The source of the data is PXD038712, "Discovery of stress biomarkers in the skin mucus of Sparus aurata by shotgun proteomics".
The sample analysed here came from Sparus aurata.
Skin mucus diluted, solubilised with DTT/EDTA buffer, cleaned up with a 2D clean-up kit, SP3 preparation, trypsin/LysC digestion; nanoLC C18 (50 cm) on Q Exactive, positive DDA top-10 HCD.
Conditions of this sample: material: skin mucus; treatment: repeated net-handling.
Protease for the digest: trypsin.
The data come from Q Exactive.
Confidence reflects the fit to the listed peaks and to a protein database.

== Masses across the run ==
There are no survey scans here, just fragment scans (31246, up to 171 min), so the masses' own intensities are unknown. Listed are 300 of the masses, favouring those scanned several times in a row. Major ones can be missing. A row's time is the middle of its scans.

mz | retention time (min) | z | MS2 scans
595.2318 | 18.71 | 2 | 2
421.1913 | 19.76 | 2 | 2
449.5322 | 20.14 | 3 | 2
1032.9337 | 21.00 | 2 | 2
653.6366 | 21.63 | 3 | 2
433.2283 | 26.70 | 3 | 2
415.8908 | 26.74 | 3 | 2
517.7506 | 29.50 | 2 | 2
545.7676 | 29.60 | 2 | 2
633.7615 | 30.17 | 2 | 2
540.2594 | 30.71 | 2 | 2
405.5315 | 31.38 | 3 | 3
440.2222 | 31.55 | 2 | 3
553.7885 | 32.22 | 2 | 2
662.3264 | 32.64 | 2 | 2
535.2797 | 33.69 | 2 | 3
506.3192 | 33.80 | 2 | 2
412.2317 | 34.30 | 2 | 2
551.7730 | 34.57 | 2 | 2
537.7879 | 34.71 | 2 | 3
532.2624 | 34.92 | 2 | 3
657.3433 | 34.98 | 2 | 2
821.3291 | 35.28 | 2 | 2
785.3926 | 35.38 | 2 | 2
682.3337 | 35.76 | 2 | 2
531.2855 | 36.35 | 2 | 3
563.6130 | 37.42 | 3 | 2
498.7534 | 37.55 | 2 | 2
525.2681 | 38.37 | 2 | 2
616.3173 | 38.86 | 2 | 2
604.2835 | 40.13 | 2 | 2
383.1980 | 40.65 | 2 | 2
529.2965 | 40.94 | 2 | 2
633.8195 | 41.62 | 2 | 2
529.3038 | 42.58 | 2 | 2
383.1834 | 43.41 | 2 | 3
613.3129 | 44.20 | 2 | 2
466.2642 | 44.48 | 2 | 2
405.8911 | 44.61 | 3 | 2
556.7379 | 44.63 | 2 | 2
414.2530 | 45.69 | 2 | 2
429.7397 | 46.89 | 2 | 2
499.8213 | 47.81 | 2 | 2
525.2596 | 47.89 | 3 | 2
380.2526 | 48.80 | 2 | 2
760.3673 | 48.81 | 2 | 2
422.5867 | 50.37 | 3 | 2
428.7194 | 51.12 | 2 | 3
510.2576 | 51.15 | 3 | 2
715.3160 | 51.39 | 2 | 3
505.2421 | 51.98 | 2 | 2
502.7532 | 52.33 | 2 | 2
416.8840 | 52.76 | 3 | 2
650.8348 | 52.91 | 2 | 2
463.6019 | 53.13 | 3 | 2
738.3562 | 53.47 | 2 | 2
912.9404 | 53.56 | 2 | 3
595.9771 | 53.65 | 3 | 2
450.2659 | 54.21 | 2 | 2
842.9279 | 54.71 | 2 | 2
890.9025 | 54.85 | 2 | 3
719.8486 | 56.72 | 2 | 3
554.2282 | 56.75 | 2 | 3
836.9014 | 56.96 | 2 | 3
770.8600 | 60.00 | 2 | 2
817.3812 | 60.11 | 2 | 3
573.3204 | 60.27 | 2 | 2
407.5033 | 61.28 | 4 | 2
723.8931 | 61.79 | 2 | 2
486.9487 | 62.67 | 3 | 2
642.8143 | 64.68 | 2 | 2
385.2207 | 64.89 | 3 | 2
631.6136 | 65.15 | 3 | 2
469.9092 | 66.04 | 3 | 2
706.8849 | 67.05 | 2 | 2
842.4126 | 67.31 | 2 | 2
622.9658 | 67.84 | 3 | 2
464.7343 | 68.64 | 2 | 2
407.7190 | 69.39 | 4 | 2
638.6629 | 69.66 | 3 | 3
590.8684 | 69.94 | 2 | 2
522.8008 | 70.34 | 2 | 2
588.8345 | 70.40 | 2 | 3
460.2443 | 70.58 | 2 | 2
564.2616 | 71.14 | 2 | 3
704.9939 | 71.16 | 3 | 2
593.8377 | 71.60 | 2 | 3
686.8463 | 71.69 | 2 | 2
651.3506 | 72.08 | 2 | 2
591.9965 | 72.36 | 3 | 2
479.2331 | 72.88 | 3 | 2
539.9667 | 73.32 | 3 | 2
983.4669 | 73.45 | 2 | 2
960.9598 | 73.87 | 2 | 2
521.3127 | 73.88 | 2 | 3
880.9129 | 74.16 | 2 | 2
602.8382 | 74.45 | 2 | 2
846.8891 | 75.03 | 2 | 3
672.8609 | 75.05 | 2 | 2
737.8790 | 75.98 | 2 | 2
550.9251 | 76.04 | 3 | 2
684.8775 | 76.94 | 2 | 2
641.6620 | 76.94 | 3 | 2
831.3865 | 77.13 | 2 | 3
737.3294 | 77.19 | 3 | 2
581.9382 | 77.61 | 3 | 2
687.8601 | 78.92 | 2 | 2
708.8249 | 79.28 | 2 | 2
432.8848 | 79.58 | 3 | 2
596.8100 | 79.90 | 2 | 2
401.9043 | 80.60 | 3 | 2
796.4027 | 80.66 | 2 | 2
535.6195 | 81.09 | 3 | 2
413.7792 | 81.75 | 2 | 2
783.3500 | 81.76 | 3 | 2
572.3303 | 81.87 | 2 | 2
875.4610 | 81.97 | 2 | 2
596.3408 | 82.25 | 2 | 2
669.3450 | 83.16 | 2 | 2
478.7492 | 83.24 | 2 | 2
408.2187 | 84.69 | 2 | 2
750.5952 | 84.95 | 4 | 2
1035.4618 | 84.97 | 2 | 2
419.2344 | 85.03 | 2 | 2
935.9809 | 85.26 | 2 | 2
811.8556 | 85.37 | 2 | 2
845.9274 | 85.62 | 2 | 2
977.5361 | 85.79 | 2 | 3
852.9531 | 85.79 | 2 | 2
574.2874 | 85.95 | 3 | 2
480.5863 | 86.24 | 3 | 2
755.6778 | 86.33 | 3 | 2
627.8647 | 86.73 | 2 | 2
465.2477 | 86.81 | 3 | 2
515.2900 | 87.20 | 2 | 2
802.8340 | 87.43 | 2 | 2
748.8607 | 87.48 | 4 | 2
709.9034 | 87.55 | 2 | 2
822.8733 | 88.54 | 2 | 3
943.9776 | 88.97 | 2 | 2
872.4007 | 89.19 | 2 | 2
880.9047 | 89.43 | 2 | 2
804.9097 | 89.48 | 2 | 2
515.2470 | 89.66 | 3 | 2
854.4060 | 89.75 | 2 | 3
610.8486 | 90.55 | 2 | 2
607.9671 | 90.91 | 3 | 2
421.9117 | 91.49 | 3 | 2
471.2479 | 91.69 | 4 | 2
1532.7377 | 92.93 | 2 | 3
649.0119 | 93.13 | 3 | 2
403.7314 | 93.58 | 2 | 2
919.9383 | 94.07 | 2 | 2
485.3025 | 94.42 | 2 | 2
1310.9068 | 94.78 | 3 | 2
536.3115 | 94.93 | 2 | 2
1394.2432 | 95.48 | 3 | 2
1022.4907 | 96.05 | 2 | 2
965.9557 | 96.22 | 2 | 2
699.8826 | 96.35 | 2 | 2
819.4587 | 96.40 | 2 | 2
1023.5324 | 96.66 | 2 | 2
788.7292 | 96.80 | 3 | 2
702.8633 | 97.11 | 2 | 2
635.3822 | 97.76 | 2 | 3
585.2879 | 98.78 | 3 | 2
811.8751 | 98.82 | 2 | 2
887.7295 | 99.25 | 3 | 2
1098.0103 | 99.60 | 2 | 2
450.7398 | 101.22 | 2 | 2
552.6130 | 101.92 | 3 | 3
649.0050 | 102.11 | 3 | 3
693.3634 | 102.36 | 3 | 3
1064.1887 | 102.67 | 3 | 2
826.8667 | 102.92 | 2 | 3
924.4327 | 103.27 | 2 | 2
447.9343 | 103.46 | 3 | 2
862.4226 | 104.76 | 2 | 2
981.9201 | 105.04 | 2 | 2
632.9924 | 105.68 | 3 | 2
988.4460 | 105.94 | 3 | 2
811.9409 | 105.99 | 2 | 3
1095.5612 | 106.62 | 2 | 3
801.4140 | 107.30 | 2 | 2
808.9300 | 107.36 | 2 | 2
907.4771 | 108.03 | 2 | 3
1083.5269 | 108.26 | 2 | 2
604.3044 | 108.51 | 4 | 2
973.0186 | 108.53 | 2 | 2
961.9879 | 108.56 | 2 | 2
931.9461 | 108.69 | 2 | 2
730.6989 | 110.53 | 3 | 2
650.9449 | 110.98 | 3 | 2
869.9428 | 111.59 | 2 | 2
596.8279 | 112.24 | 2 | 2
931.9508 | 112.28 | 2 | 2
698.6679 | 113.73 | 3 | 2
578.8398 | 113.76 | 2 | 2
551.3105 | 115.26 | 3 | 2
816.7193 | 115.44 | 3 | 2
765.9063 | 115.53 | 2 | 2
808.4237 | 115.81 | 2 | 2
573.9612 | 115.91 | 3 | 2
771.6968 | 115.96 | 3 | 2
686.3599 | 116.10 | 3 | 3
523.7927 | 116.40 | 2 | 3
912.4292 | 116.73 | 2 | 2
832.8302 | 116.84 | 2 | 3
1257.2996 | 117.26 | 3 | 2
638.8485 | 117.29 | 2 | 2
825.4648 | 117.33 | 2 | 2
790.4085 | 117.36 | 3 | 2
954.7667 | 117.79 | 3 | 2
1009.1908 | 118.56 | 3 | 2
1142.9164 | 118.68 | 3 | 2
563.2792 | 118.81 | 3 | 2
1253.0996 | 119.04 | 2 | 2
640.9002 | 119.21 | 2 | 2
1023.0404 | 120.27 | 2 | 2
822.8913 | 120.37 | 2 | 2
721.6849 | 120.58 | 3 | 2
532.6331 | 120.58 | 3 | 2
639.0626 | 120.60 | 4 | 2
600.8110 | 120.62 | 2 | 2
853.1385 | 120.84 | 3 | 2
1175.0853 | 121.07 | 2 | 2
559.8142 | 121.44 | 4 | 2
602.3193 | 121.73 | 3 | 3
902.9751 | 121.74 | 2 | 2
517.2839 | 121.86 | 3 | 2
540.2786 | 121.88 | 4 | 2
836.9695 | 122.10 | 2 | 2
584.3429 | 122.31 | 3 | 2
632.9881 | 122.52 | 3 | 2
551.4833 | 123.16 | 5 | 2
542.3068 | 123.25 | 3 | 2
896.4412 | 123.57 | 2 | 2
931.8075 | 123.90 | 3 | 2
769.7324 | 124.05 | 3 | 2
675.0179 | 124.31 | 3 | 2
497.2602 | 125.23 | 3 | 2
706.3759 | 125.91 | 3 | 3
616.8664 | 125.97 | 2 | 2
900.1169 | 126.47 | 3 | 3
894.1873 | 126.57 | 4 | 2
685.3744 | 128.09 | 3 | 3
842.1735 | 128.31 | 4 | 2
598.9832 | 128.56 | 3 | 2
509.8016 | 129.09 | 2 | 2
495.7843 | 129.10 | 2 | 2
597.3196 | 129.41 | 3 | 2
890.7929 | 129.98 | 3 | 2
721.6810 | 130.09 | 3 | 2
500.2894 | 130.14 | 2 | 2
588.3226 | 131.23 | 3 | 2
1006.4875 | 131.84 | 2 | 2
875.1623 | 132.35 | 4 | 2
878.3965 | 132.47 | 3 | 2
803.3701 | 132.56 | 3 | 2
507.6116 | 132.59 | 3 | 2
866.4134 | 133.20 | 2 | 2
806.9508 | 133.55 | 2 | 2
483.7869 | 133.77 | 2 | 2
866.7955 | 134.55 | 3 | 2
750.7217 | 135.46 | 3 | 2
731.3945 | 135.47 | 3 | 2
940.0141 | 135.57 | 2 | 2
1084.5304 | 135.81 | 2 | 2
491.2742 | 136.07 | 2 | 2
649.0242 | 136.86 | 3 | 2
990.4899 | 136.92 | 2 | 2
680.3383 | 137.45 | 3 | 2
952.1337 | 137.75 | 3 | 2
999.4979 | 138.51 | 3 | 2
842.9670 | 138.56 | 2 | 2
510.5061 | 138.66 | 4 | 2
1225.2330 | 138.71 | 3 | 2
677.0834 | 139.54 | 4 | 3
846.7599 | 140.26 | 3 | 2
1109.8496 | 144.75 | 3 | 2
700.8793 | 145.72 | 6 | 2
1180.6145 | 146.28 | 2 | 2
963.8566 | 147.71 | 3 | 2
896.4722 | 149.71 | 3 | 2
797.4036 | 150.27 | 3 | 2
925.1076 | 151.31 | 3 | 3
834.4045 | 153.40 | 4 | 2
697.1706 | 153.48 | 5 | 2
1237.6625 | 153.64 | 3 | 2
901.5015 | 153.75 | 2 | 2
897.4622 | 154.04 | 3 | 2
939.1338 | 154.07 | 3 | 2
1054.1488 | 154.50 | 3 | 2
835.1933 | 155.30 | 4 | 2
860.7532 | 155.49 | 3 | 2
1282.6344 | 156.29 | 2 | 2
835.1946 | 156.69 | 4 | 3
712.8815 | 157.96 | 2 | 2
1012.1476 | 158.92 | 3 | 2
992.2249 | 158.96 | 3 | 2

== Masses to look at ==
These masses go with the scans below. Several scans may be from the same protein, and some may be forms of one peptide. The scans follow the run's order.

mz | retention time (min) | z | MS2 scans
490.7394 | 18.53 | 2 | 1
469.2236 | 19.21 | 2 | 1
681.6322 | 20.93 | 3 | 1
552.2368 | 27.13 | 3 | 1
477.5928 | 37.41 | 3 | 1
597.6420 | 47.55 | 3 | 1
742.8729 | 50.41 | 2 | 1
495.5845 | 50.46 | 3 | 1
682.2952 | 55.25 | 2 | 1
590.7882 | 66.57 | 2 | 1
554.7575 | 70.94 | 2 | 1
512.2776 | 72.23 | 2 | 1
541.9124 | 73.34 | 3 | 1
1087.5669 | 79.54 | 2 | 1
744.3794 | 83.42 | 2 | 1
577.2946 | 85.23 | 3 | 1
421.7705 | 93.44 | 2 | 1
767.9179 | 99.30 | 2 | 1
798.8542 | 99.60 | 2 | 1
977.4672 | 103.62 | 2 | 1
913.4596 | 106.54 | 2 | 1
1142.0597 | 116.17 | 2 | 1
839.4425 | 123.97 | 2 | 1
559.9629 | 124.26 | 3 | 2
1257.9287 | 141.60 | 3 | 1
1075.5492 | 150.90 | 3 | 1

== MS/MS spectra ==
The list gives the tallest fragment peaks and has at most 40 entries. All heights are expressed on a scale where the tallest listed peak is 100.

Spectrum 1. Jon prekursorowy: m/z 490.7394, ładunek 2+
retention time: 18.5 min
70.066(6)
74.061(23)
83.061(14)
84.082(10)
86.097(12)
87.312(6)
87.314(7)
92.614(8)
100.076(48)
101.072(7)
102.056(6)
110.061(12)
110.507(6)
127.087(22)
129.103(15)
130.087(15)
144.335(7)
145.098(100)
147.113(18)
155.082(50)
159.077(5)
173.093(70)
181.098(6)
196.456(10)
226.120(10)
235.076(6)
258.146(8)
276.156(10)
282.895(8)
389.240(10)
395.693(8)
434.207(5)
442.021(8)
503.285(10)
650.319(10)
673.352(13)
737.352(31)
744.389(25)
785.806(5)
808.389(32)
Candidate peptides:
  ATASM(ox)NLEK, almost certain, 99%
From: Envoplakin-like (LOC115575925, A0A671TZM8)
Annotated peaks:
74.061 → imm(T)
84.082 → imm(K-NH3)
86.097 → imm(L/I)
102.056 → imm(E)
129.103 → y1-H2O
130.087 → y1-NH3
145.098 → a2
147.113 → y1
155.082 → b2-H2O
159.077 → AS internal
173.093 → b2
226.120 → b3-H2O
235.076 → SM(ox) internal
258.146 → y2-H2O
276.156 → y2
389.240 → y3
395.693 → y7-H2O++
503.285 → y4
650.319 → y5
673.352 → y6-CH4SO
737.352 → y6
744.389 → y7-CH4SO
808.389 → y7

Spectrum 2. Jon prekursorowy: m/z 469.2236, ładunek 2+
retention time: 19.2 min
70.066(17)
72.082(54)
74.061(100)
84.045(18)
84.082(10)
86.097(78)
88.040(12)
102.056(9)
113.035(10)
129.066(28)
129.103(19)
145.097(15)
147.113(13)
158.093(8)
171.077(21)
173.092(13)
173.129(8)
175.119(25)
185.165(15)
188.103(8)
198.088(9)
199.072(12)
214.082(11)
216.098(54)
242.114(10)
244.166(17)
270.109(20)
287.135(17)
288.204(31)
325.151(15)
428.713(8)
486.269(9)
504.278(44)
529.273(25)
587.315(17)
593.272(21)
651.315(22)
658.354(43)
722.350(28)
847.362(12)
Candidate peptides:
  TNAM(ox)SEIR, almost certain, 99%
From: Drebrin-like b (DBNL, A0A671YCF7)
Annotated peaks:
74.061 → a1
84.045 → imm(E-H2O)
86.097 → imm(L/I)
102.056 → imm(E)
158.093 → y1-NH3
175.119 → y1
188.103 → a2
198.088 → b2-H2O
199.072 → b2-NH3
216.098 → b2
270.109 → b3-NH3
287.135 → b3
288.204 → y2
486.269 → y4-H2O
504.278 → y4
587.315 → y5-CH4SO
651.315 → y5
658.354 → y6-CH4SO
722.350 → y6

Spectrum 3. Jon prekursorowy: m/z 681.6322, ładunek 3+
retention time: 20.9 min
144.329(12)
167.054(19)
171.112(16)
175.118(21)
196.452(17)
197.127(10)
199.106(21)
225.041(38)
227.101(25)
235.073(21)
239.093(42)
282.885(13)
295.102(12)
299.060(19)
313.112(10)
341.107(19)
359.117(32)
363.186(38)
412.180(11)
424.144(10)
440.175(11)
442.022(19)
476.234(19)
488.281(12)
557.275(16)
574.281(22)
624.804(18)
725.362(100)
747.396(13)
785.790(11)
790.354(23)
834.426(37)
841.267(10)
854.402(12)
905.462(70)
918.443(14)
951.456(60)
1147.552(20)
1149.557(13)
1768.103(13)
Candidate peptides:
  QENSC(cam)STSPTPEPASASHR, highly likely, 90%
From: B-cell CLL/lymphoma 7 protein family member A (BCL7A, A0A671UNU8)
Annotated peaks:
175.118 → y1
363.186 → y7++
476.234 → y9++
557.275 → y5
725.362 → y7
854.402 → y8
951.456 → y9
1149.557 → y11

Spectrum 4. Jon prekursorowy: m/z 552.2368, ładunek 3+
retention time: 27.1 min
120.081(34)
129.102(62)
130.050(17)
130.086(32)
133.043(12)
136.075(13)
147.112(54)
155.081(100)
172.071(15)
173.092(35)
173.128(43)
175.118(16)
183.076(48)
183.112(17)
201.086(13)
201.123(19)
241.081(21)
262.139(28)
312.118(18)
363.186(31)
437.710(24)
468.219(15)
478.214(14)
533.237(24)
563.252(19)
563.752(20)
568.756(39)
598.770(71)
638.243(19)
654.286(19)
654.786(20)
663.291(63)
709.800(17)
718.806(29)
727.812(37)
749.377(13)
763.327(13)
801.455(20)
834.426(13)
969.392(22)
Candidate peptides:
  EAEEARPSFC(cam)DTDK, almost certain, 99%
From: TRAF-type zinc finger domain-containing protein 1 (trafd1, A0A671UX26)
Annotated peaks:
120.081 → imm(F)
129.102 → y1-H2O
130.086 → y1-NH3
133.043 → imm(C(cam))
147.112 → y1
173.092 → a2
183.076 → b2-H2O
201.086 → b2
262.139 → y2
312.118 → b3-H2O
363.186 → y3
478.214 → y4
563.252 → y9++
563.752 → y9++ iso1
598.770 → y10++
638.243 → y5
654.286 → y11-H2O++
654.786 → y11-H2O++ iso1
663.291 → y11++
718.806 → y12-H2O++
727.812 → y12++
763.327 → y13++
969.392 → y8

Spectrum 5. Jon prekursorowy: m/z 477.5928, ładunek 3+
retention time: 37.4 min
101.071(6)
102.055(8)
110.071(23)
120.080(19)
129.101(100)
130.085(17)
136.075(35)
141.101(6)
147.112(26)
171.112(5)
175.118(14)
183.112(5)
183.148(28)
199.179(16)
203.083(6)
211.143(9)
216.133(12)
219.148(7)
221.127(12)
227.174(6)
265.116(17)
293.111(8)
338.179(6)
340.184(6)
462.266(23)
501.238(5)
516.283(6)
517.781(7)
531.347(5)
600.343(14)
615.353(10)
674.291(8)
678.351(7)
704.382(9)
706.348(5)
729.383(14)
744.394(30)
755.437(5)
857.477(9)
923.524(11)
Candidate peptides:
  SKYEPASHTLAVK, almost certain, 99%
From: Protein disulfide-isomerase A4 (PDIA4, A0A671WKI0)
Annotated peaks:
102.055 → imm(E)
110.071 → imm(H)
129.101 → y1-H2O
130.085 → y1-NH3
136.075 → imm(Y)
147.112 → y1
216.133 → b2
462.266 → y9++
501.238 → b9++
517.781 → y10-H2O++
531.347 → y5
755.437 → y7
923.524 → y9

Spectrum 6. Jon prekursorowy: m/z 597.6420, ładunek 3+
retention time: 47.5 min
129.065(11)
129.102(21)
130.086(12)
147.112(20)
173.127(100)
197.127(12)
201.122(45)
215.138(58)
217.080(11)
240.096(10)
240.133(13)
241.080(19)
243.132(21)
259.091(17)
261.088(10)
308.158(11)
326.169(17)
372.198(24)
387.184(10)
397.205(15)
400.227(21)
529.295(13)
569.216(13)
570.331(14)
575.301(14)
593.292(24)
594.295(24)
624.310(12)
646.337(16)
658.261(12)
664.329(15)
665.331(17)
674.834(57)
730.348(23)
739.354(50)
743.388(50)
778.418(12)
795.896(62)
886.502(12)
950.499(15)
Candidate peptides:
  SLLETEESRPISTGGSK, highly likely, 90%
From: Keratin 15 (krt94, A0A671TYG4) (or a close relative)
Annotated peaks:
129.102 → y1-H2O
130.086 → y1-NH3
147.112 → y1
173.127 → a2
201.122 → b2
215.138 → LE-CO internal
217.080 → ES internal
243.132 → LE internal
624.310 → y12++
674.834 → y13++
730.348 → y14-H2O++
739.354 → y14++
795.896 → y15++
Apparently also in the isolation window: EEEQAAMEEPAAVEEK, 3+, precursor 597.27. Ions: b2 259.091, y5 575.301, y6 646.337, b6 658.261, y7 743.388

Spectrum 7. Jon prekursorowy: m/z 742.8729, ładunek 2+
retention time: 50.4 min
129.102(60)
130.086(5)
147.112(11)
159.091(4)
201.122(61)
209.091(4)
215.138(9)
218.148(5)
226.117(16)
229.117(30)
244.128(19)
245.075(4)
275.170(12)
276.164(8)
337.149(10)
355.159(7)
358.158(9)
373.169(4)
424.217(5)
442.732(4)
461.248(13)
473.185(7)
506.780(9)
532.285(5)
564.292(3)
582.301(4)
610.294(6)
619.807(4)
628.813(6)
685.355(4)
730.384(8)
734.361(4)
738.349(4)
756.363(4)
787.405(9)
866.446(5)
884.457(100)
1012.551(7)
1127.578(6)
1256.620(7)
Candidate peptides:
  DIEDKPGPTAWGAK, almost certain, 99%
From: Actin-related protein 2/3 complex subunit (zgc:86896, A0A671UDP1)
Annotated peaks:
129.102 → y1-H2O
130.086 → y1-NH3
147.112 → y1
159.091 → imm(W)
201.122 → a2
218.148 → y2
229.117 → b2
244.128 → DK internal
245.075 → ED internal
275.170 → y3
355.159 → EDK-H2O internal
358.158 → b3
373.169 → EDK internal
424.217 → PGPTA internal
442.732 → y9++
461.248 → y4
473.185 → b4
506.780 → y10++
532.285 → y5
564.292 → y11++
610.294 → PGPTAW internal
619.807 → y12-H2O++
628.813 → y12++
685.355 → y13++
730.384 → y7
734.361 → parent-NH3++
787.405 → y8
866.446 → y9-H2O
884.457 → y9
1012.551 → y10
1127.578 → y11
1256.620 → y12

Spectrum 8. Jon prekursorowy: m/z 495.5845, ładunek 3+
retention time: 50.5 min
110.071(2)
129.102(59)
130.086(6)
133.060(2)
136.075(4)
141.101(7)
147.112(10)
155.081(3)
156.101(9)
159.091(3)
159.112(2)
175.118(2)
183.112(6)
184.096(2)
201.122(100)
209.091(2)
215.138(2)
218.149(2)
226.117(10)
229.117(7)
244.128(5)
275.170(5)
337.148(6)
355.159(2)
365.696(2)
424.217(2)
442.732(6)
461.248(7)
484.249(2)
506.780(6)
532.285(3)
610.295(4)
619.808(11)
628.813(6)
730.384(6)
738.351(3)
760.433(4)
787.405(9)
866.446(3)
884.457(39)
Same neutral mass as scan 7, in a different charge state and at about the same time. Shared peaks include that scan's y4, y5, y7, y8, y9, y9++, y10++ and y12++.
Candidate peptides:
  DIEDKPGPTAWGAK, almost certain, 99%
From: Actin-related protein 2/3 complex subunit (zgc:86896, A0A671UDP1)
Annotated peaks:
129.102 → y1-H2O
130.086 → y1-NH3
147.112 → y1
155.081 → PG internal
159.091 → imm(W)
201.122 → a2
218.149 → y2
229.117 → b2
244.128 → DK internal
275.170 → y3
365.696 → y7++
424.217 → PGPTA internal
442.732 → y9++
461.248 → y4
506.780 → y10++
532.285 → y5
610.295 → PGPTAW internal
619.808 → y12-H2O++
628.813 → y12++
730.384 → y7
787.405 → y8
866.446 → y9-H2O
884.457 → y9

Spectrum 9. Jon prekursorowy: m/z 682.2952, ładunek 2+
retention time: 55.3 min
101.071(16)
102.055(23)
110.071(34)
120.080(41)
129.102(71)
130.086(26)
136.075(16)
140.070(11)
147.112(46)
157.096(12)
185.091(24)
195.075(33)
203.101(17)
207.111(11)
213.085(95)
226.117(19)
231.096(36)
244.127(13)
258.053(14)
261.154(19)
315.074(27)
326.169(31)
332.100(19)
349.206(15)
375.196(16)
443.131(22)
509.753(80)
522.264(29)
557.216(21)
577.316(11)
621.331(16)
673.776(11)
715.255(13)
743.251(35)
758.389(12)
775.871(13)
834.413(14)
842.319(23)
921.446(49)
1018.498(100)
Candidate peptides: no confident match

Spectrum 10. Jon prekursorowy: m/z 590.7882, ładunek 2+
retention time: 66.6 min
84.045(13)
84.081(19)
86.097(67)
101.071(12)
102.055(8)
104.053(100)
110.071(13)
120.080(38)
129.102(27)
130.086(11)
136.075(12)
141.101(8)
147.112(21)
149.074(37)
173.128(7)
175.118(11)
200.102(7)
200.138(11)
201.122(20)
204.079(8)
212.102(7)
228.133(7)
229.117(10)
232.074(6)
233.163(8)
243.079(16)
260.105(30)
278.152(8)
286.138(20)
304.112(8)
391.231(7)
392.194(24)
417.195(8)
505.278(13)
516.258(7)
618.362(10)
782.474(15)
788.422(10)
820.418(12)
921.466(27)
Candidate peptides:
  MQTSDIINMK, almost certain, 99%
From: Olfactomedin-like (LOC115586035, A0A671WGU0)
Annotated peaks:
84.045 → imm(Q-NH3)
84.081 → imm(K-NH3)
86.097 → imm(L/I)
101.071 → imm(Q)
104.053 → imm(M)
129.102 → y1-H2O
130.086 → y1-NH3
147.112 → y1
200.138 → IN-CO internal
201.122 → DI-CO internal
228.133 → IN internal
229.117 → DI internal
243.079 → b2-NH3
260.105 → b2
278.152 → y2
304.112 → TSD internal
392.194 → y3
417.195 → TSDI internal
505.278 → y4
516.258 → y9-H2O++
618.362 → y5
820.418 → y7
921.466 → y8

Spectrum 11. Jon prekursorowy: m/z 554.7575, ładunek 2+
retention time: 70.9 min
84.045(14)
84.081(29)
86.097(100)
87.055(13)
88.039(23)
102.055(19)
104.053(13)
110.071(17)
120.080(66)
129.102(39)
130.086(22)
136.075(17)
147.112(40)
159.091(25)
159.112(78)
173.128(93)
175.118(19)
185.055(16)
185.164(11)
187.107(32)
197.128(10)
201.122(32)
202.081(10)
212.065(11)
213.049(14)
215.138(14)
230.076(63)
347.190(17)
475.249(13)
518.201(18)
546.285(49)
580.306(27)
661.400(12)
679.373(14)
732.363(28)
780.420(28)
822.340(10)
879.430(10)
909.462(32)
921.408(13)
Candidate peptides:
  DNFWAQAEK, almost certain, 99%
From: Drebrin-like b (DBNL, A0A671YCF7)
Annotated peaks:
84.045 → imm(E-H2O)
84.081 → imm(K-NH3)
87.055 → imm(N)
88.039 → a1
102.055 → imm(E)
120.080 → imm(F)
129.102 → y1-H2O
130.086 → y1-NH3
147.112 → y1
159.091 → imm(W)
202.081 → a2
212.065 → b2-H2O
213.049 → b2-NH3
230.076 → b2
347.190 → y3
475.249 → y4
546.285 → y5
732.363 → y6
879.430 → y7
Apparently also in the isolation window: SLETVYLER, 2+, precursor 555.30. Ions: y1 175.118, b2 201.122, y4 580.306, y5 679.373, y6 780.420, y7 909.462

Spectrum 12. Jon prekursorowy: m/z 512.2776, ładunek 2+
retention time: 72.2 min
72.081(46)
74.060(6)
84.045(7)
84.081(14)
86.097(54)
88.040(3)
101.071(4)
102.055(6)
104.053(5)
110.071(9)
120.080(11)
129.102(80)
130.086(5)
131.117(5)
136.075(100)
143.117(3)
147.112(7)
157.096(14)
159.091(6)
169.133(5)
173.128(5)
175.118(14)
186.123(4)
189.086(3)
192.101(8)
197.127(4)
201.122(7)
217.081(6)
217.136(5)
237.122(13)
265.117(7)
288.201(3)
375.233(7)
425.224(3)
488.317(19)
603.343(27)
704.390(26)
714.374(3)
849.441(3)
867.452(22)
Candidate peptides:
  GVYTDLSLR, almost certain, 99%
From: Olfactomedin-like (LOC115586035, A0A671WGU0)
Annotated peaks:
72.081 → imm(V)
74.060 → imm(T)
86.097 → imm(L/I)
88.040 → imm(D)
129.102 → a2
136.075 → imm(Y)
157.096 → b2
173.128 → LS-CO internal
175.118 → y1
189.086 → TD-CO internal
201.122 → LS internal
217.081 → TD internal
237.122 → YT-CO internal
265.117 → YT internal
288.201 → y2
375.233 → y3
425.224 → y7-H2O++
488.317 → y4
603.343 → y5
704.390 → y6
867.452 → y7

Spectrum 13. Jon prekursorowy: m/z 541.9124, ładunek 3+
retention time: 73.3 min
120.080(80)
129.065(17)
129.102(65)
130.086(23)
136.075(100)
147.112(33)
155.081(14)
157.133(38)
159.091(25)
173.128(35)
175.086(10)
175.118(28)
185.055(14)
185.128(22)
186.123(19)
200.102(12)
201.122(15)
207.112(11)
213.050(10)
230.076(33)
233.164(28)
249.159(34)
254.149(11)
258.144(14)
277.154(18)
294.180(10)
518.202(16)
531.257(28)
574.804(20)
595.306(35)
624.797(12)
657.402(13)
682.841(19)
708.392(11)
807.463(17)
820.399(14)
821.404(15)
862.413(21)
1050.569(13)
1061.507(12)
Against scan 11, this peptide measures about 515.21 Da heavier. Recurring here: that scan's b2 and y1. Shifted by that mass: scan 11's y3 to 862.413 (y7 here), y5 to 1061.507 (y9 here).
Candidate peptides:
  DNFWAQAEKEEEK, highly likely, 90%
From: Drebrin-like b (DBNL, A0A671YCF7)
Annotated peaks:
120.080 → imm(F)
129.102 → y1-H2O
130.086 → y1-NH3
147.112 → y1
159.091 → imm(W)
213.050 → b2-NH3
230.076 → b2
258.144 → y2-H2O
531.257 → y9++
862.413 → y7
1061.507 → y9

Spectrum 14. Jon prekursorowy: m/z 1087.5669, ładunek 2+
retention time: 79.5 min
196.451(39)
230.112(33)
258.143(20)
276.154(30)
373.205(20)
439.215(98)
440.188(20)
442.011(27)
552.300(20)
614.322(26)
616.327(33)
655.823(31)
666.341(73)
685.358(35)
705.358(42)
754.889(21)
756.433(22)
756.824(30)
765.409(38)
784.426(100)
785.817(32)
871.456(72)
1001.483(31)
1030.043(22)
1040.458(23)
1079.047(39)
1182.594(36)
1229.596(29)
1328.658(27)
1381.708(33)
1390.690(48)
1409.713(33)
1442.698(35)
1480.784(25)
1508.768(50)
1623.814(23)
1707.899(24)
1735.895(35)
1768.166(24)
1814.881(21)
Candidate peptides:
  DRTQIAVSPNNNVVNIYEK, almost certain, 99%
From: Actin-related protein 2/3 complex subunit (zgc:86896, A0A671UDP1)
Annotated peaks:
230.112 → TQ internal
258.143 → y2-H2O
276.154 → y2
439.215 → y3
440.188 → PNNN internal
552.300 → y4
614.322 → b5
655.823 → b12++
666.341 → y5
685.358 → b6
705.358 → b13++
754.889 → b14++
756.433 → a7
765.409 → y6
784.426 → b7
871.456 → b8
1030.043 → y18++
1079.047 → parent-NH3++
1381.708 → a13
1390.690 → y12
1409.713 → b13
1480.784 → a14
1508.768 → b14
1707.899 → a16
1735.895 → b16

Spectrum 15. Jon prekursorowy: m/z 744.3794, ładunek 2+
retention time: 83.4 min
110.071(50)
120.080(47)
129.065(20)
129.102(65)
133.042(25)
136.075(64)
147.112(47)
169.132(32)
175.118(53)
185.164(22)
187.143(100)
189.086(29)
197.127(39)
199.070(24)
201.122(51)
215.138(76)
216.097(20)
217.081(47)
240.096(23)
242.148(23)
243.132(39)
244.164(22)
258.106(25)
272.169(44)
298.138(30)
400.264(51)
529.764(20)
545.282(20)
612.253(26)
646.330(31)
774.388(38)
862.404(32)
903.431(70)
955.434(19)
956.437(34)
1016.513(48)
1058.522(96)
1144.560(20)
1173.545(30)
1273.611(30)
Candidate peptides:
  TLEQLEQTC(cam)LPR, almost certain, 99%
From: Exocyst complex component (EXOC6B, A0A671VBK1)
Annotated peaks:
133.042 → imm(C(cam))
175.118 → y1
187.143 → a2
197.127 → b2-H2O
215.138 → b2
272.169 → y2
545.282 → y4
646.330 → y5
774.388 → y6
903.431 → y7
1016.513 → y8
1144.560 → y9
1273.611 → y10

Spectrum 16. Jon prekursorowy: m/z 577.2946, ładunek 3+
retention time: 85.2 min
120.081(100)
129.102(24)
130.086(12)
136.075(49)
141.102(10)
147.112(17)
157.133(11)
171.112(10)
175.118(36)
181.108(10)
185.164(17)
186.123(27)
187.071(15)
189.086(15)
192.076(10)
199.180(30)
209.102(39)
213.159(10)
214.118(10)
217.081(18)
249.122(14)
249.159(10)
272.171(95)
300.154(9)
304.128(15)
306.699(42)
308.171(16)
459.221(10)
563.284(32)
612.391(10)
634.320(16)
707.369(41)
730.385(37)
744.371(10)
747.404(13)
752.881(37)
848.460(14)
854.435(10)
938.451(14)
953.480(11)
Candidate peptides:
  TPGVVEGHGYFLNPSR, about even, 60%
From: Ubiquitin conjugation factor E4 A (UBE4A, A0A671X1A6), if the peptide is right
Annotated peaks:
120.081 → imm(F)
136.075 → imm(Y)
171.112 → a2
175.118 → y1
953.480 → y8

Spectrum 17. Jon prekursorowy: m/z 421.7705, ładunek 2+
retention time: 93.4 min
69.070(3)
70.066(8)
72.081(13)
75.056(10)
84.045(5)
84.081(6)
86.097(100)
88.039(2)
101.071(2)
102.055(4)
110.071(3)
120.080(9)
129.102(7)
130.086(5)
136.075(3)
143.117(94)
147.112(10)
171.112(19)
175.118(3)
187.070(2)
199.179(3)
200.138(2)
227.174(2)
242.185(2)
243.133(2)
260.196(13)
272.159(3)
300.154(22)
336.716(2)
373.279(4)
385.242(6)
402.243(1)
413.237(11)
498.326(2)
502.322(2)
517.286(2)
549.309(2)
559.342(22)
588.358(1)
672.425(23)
Candidate peptides:
  GIIGEIIK, almost certain, 99%
From: Nucleoside diphosphate kinase (LOC115571334, A0A671VSM6)
Annotated peaks:
84.045 → imm(E-H2O)
84.081 → imm(K-NH3)
86.097 → imm(L/I)
102.055 → imm(E)
129.102 → y1-H2O
130.086 → y1-NH3
143.117 → a2
147.112 → y1
171.112 → b2
187.070 → GE internal
199.179 → II-CO internal
227.174 → II internal
242.185 → y2-H2O
243.133 → EI internal
260.196 → y2
300.154 → IGE internal
336.716 → y6++
373.279 → y3
413.237 → IIGE internal
502.322 → y4
559.342 → y5
672.425 → y6

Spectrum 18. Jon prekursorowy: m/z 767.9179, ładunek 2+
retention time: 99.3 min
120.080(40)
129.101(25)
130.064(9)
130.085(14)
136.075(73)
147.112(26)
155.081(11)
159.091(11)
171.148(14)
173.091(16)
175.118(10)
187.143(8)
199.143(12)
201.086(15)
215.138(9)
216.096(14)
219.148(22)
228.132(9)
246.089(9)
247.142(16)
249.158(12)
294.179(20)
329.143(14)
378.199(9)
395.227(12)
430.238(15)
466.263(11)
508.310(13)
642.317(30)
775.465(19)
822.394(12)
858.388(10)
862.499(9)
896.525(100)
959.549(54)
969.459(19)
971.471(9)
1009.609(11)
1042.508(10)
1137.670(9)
Candidate peptides:
  VFTNNPSPAVLTFK, almost certain, 99%
From: F-BAR domain only protein 2 (FCHO2, A0A671W642)
Annotated peaks:
120.080 → imm(F)
129.101 → y1-H2O
130.085 → y1-NH3
147.112 → y1
219.148 → a2
247.142 → b2
294.179 → y2
378.199 → y3-NH3
395.227 → y3
508.310 → y4
775.465 → y7
862.499 → y8
959.549 → y9

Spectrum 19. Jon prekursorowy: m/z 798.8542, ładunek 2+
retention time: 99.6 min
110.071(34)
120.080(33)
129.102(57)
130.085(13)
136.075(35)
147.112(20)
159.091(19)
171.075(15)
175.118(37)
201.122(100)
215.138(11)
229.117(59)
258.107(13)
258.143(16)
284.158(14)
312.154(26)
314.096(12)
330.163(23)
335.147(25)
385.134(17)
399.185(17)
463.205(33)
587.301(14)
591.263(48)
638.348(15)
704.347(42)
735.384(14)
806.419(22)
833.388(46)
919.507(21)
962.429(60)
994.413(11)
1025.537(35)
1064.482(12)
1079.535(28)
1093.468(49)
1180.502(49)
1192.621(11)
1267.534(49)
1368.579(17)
Candidate peptides:
  DLTSSMEELQQC(cam)R, almost certain, 99%
From: Exocyst complex component (EXOC6B, A0A671VBK1)
Annotated peaks:
175.118 → y1
201.122 → a2
215.138 → LT internal
229.117 → b2
312.154 → b3-H2O
330.163 → b3
335.147 → y2
399.185 → b4-H2O
463.205 → y3
591.263 → y4
704.347 → y5
833.388 → y6
962.429 → y7
1093.468 → y8
1180.502 → y9
1267.534 → y10
1368.579 → y11

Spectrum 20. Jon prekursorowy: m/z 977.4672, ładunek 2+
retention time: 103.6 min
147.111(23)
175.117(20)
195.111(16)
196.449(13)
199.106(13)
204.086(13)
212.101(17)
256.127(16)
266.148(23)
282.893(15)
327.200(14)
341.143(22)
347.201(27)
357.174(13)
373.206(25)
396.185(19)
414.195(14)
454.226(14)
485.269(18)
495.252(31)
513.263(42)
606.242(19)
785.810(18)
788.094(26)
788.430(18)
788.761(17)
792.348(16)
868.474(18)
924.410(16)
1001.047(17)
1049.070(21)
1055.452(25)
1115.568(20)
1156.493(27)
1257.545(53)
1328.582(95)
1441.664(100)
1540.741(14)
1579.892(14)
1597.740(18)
Candidate peptides:
  TGPTGVIATTMNNSFDTAR, almost certain, 99%
From: NADPH:adrenodoxin oxidoreductase, mitochondrial (FDXR, A0A671XEK1)
Annotated peaks:
175.117 → y1
199.106 → PT internal
256.127 → b3
347.201 → y3
357.174 → b4
396.185 → b5-H2O
414.195 → b5
485.269 → a6
495.252 → b6-H2O
513.263 → b6
924.410 → y8
1055.452 → y9
1156.493 → y10
1257.545 → y11
1328.582 → y12
1441.664 → y13
1540.741 → y14
1597.740 → y15

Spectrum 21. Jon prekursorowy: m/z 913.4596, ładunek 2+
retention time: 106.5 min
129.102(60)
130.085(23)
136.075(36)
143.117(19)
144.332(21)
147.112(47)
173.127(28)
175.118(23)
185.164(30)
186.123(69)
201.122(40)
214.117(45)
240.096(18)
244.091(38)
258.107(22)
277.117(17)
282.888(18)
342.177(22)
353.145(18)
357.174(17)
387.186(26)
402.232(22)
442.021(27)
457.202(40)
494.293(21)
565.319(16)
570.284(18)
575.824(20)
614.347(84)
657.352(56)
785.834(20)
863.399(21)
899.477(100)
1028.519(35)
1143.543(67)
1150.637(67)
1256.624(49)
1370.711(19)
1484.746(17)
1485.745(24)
Candidate peptides:
  NVQDLLDEPTSPLQEK, almost certain, 99%
From: Importin subunit alpha (KPNA2, A0A671TQX5)
Annotated peaks:
129.102 → y1-H2O
130.085 → y1-NH3
147.112 → y1
186.123 → a2
214.117 → b2
240.096 → QE-H2O internal
244.091 → QD internal
258.107 → QE internal
342.177 → b3
357.174 → QDL internal
387.186 → y3-NH3
457.202 → b4
570.284 → b5
614.347 → y5
899.477 → y8
1028.519 → y9
1143.543 → y10
1256.624 → y11
1484.746 → y13
1485.745 → y13 iso1

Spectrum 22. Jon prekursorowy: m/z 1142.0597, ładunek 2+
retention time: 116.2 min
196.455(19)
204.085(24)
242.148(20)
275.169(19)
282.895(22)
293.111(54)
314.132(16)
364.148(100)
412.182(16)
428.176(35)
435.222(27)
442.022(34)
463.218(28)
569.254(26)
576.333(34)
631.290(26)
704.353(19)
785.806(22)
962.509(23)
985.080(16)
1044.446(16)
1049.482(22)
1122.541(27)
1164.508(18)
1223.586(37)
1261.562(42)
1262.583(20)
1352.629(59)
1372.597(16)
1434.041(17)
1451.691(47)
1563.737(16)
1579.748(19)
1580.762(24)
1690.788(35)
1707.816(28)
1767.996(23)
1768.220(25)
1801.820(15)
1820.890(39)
Candidate peptides:
  YEAVLQQVETC(cam)EGSLSTLQK, almost certain, 99%
From: Olfactomedin-like (LOC115586035, A0A671WGU0)
Annotated peaks:
242.148 → LQ internal
275.169 → y2
293.111 → b2
364.148 → b3
435.222 → a4
463.218 → b4
576.333 → y5
704.353 → b6
962.509 → y9
1122.541 → y10
1223.586 → y11
1352.629 → y12
1451.691 → y13
1579.748 → y14
1580.762 → y14 iso1
1690.788 → y15-NH3
1707.816 → y15
1820.890 → y16

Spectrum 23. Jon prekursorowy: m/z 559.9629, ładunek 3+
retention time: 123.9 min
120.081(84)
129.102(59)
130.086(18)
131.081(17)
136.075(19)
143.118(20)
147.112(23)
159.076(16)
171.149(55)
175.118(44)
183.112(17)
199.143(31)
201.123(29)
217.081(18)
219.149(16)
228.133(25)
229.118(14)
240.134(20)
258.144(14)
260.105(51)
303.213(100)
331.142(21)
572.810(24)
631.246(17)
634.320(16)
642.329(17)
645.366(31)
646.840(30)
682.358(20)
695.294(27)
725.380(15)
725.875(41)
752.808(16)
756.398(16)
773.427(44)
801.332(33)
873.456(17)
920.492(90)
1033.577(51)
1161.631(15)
Candidate peptides:
  GGLSAMQLFQNLDKR, almost certain, 99%
From: Actin-related protein 2/3 complex subunit (zgc:86896, A0A671UDP1)
Annotated peaks:
120.081 → imm(F)
131.081 → SA-CO internal
159.076 → SA internal
175.118 → y1
183.112 → LS-H2O internal
201.123 → LS internal
228.133 → b3
229.118 → LD internal
240.134 → GLS-H2O internal
258.144 → GLS internal
260.105 → MQ internal
303.213 → y2
331.142 → AMQ internal
572.810 → y9-NH3++
645.366 → y5
646.840 → y10++
682.358 → y11++
725.875 → y12++
756.398 → y6-NH3
773.427 → y6
920.492 → y7
1033.577 → y8
1161.631 → y9

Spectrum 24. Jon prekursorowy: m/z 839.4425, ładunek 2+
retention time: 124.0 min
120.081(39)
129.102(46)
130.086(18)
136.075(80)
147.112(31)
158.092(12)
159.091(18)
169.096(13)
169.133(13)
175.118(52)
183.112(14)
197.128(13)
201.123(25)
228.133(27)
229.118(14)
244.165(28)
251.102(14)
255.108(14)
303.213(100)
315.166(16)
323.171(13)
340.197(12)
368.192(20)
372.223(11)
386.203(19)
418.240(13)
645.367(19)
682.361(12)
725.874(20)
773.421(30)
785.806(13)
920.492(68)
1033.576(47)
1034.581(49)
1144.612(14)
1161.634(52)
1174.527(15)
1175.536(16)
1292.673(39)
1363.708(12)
Same neutral mass as scan 23, in a different charge state and at about the same time. Recurring here: scan 23's y2, y5, y6, y7, y8, y9, y11++ and y12++.
Candidate peptides:
  GGLSAMQLFQNLDKR, almost certain, 99%
From: Actin-related protein 2/3 complex subunit (zgc:86896, A0A671UDP1)
Annotated peaks:
120.081 → imm(F)
158.092 → y1-NH3
175.118 → y1
183.112 → LS-H2O internal
201.123 → LS internal
228.133 → b3
229.118 → LD internal
303.213 → y2
315.166 → b4
368.192 → b5-H2O
386.203 → b5
418.240 → y3
645.367 → y5
682.361 → y11++
725.874 → y12++
773.421 → y6
920.492 → y7
1033.576 → y8
1034.581 → y8 iso1
1144.612 → y9-NH3
1161.634 → y9
1292.673 → y10
1363.708 → y11

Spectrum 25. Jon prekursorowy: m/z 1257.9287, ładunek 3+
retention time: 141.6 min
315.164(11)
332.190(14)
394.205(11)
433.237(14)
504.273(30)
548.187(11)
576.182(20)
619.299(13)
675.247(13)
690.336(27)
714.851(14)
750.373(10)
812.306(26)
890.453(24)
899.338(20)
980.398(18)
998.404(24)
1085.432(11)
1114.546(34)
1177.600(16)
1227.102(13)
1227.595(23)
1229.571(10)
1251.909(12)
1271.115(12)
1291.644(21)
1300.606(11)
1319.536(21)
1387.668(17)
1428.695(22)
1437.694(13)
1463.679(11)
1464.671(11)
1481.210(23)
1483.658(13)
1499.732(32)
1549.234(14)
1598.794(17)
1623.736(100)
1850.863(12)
Candidate peptides:
  DC(cam)GGWVHSVSFSPSGDQLAWVAHNSSITVADATQGK, highly likely, 90%
From: Actin-related protein 2/3 complex subunit (zgc:86896, A0A671UDP1)
Annotated peaks:
315.164 → y3-NH3
332.190 → y3
433.237 → y4
504.273 → y5
548.187 → a5
576.182 → b5
619.299 → y6
675.247 → b6
690.336 → y7
714.851 → y14++
750.373 → y15++
812.306 → b7
890.453 → y9
899.338 → b8
980.398 → b9-H2O
998.404 → b9
1085.432 → b10
1177.600 → y12
1227.102 → y24++
1227.595 → y24++ iso1
1251.909 → parent-H2O+++
1291.644 → y13
1319.536 → b12
1387.668 → y27++
1428.695 → y14
1483.658 → b28-NH3++
1499.732 → y15
1549.234 → y30++
1598.794 → y16

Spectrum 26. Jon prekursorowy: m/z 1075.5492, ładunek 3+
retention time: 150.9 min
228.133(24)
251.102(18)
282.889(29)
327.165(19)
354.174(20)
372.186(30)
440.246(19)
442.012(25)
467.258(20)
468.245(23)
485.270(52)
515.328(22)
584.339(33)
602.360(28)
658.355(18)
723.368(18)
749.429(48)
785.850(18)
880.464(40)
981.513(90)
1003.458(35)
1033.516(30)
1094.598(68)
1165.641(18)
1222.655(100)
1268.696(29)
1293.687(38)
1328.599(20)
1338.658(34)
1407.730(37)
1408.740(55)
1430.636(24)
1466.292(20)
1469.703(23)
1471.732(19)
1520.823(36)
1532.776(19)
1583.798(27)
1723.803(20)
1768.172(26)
Candidate peptides:
  SLGNIVTGTDEQTQC(cam)VLNAGALTMFSNLLR via the M+1 peak, highly likely, 85%
From: Importin subunit alpha (KPNA2, A0A671TQX5)
Annotated peaks:
228.133 → NI internal
354.174 → b4-H2O
372.186 → b4
467.258 → b5-H2O
468.245 → b5-NH3
485.270 → b5
515.328 → y4
584.339 → b6
602.360 → y5
749.429 → y6
880.464 → y7
981.513 → y8
1094.598 → y9
1165.641 → y10
1222.655 → y11
1293.687 → y12
1407.730 → y13
1408.740 → y13 iso1
1520.823 → y14

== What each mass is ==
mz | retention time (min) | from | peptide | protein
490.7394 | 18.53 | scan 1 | ATASM(ox)NLEK | Envoplakin-like (A0A671TZM8)
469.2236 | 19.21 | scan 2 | TNAM(ox)SEIR | DBNL
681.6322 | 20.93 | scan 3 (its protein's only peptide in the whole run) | QENSC(cam)STSPTPEPASASHR | BCL7A (rests on one peptide)
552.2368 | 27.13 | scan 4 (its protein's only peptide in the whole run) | EAEEARPSFC(cam)DTDK | trafd1 (rests on one peptide)
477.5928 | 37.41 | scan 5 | SKYEPASHTLAVK | PDIA4
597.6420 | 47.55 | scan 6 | SLLETEESRPISTGGSK | krt94 (or a close relative)
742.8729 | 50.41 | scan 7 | DIEDKPGPTAWGAK | Actin-related protein 2/3 complex subunit (A0A671UDP1)
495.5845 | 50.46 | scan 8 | DIEDKPGPTAWGAK | Actin-related protein 2/3 complex subunit (A0A671UDP1)
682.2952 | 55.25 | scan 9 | no label | -
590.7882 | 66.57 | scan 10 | MQTSDIINMK | Olfactomedin-like (A0A671WGU0)
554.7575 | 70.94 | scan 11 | DNFWAQAEK | DBNL
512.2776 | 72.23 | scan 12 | GVYTDLSLR | Olfactomedin-like (A0A671WGU0)
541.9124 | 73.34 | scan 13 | DNFWAQAEKEEEK | DBNL
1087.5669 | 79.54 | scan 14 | DRTQIAVSPNNNVVNIYEK | Actin-related protein 2/3 complex subunit (A0A671UDP1)
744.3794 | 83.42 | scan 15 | TLEQLEQTC(cam)LPR | EXOC6B
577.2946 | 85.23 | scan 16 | TPGVVEGHGYFLNPSR (uncertain) | UBE4A, if the peptide is right
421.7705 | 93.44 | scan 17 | GIIGEIIK | Nucleoside diphosphate kinase (A0A671VSM6)
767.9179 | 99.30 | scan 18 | VFTNNPSPAVLTFK | FCHO2
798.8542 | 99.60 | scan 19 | DLTSSMEELQQC(cam)R | EXOC6B
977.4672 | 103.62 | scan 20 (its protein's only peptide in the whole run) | TGPTGVIATTMNNSFDTAR | FDXR (rests on one peptide)
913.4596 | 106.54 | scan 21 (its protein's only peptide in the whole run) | NVQDLLDEPTSPLQEK | KPNA2 (rests on one peptide)
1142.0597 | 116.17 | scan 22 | YEAVLQQVETC(cam)EGSLSTLQK | Olfactomedin-like (A0A671WGU0)
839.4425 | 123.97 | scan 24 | GGLSAMQLFQNLDKR | Actin-related protein 2/3 complex subunit (A0A671UDP1)
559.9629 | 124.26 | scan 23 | GGLSAMQLFQNLDKR | Actin-related protein 2/3 complex subunit (A0A671UDP1)
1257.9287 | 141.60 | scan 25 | DC(cam)GGWVHSVSFSPSGDQLAWVAHNSSITVADATQGK | Actin-related protein 2/3 complex subunit (A0A671UDP1)
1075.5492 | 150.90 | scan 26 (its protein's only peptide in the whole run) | SLGNIVTGTDEQTQC(cam)VLNAGALTMFSNLLR via the M+1 peak | KPNA2 (rests on one peptide)

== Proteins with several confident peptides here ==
- Scans 2, 11 and 13: 3 peptides of Drebrin-like b (DBNL, A0A671YCF7). These scans cover residues 166-173 and 178-190 of its 476 residues.
- Scans 7, 8, 14, 23, 24 and 25: 4 peptides of Actin-related protein 2/3 complex subunit (zgc:86896, A0A671UDP1). These scans cover residues 19-37, 175-188, 200-235 and 293-307 of its 358 residues.
- Scans 10, 12 and 22: 3 peptides of Olfactomedin-like (LOC115586035, A0A671WGU0). These scans cover residues 48-67, 100-108 and 150-159 of its 465 residues.
- Scans 15 and 19: 2 peptides of Exocyst complex component (EXOC6B, A0A671VBK1). These scans cover residues 105-117 and 158-169 of its 807 residues.
- Scans 21 and 26: 2 peptides of Importin subunit alpha (KPNA2, A0A671TQX5). These scans cover residues 53-68 and 317-346 of its 529 residues.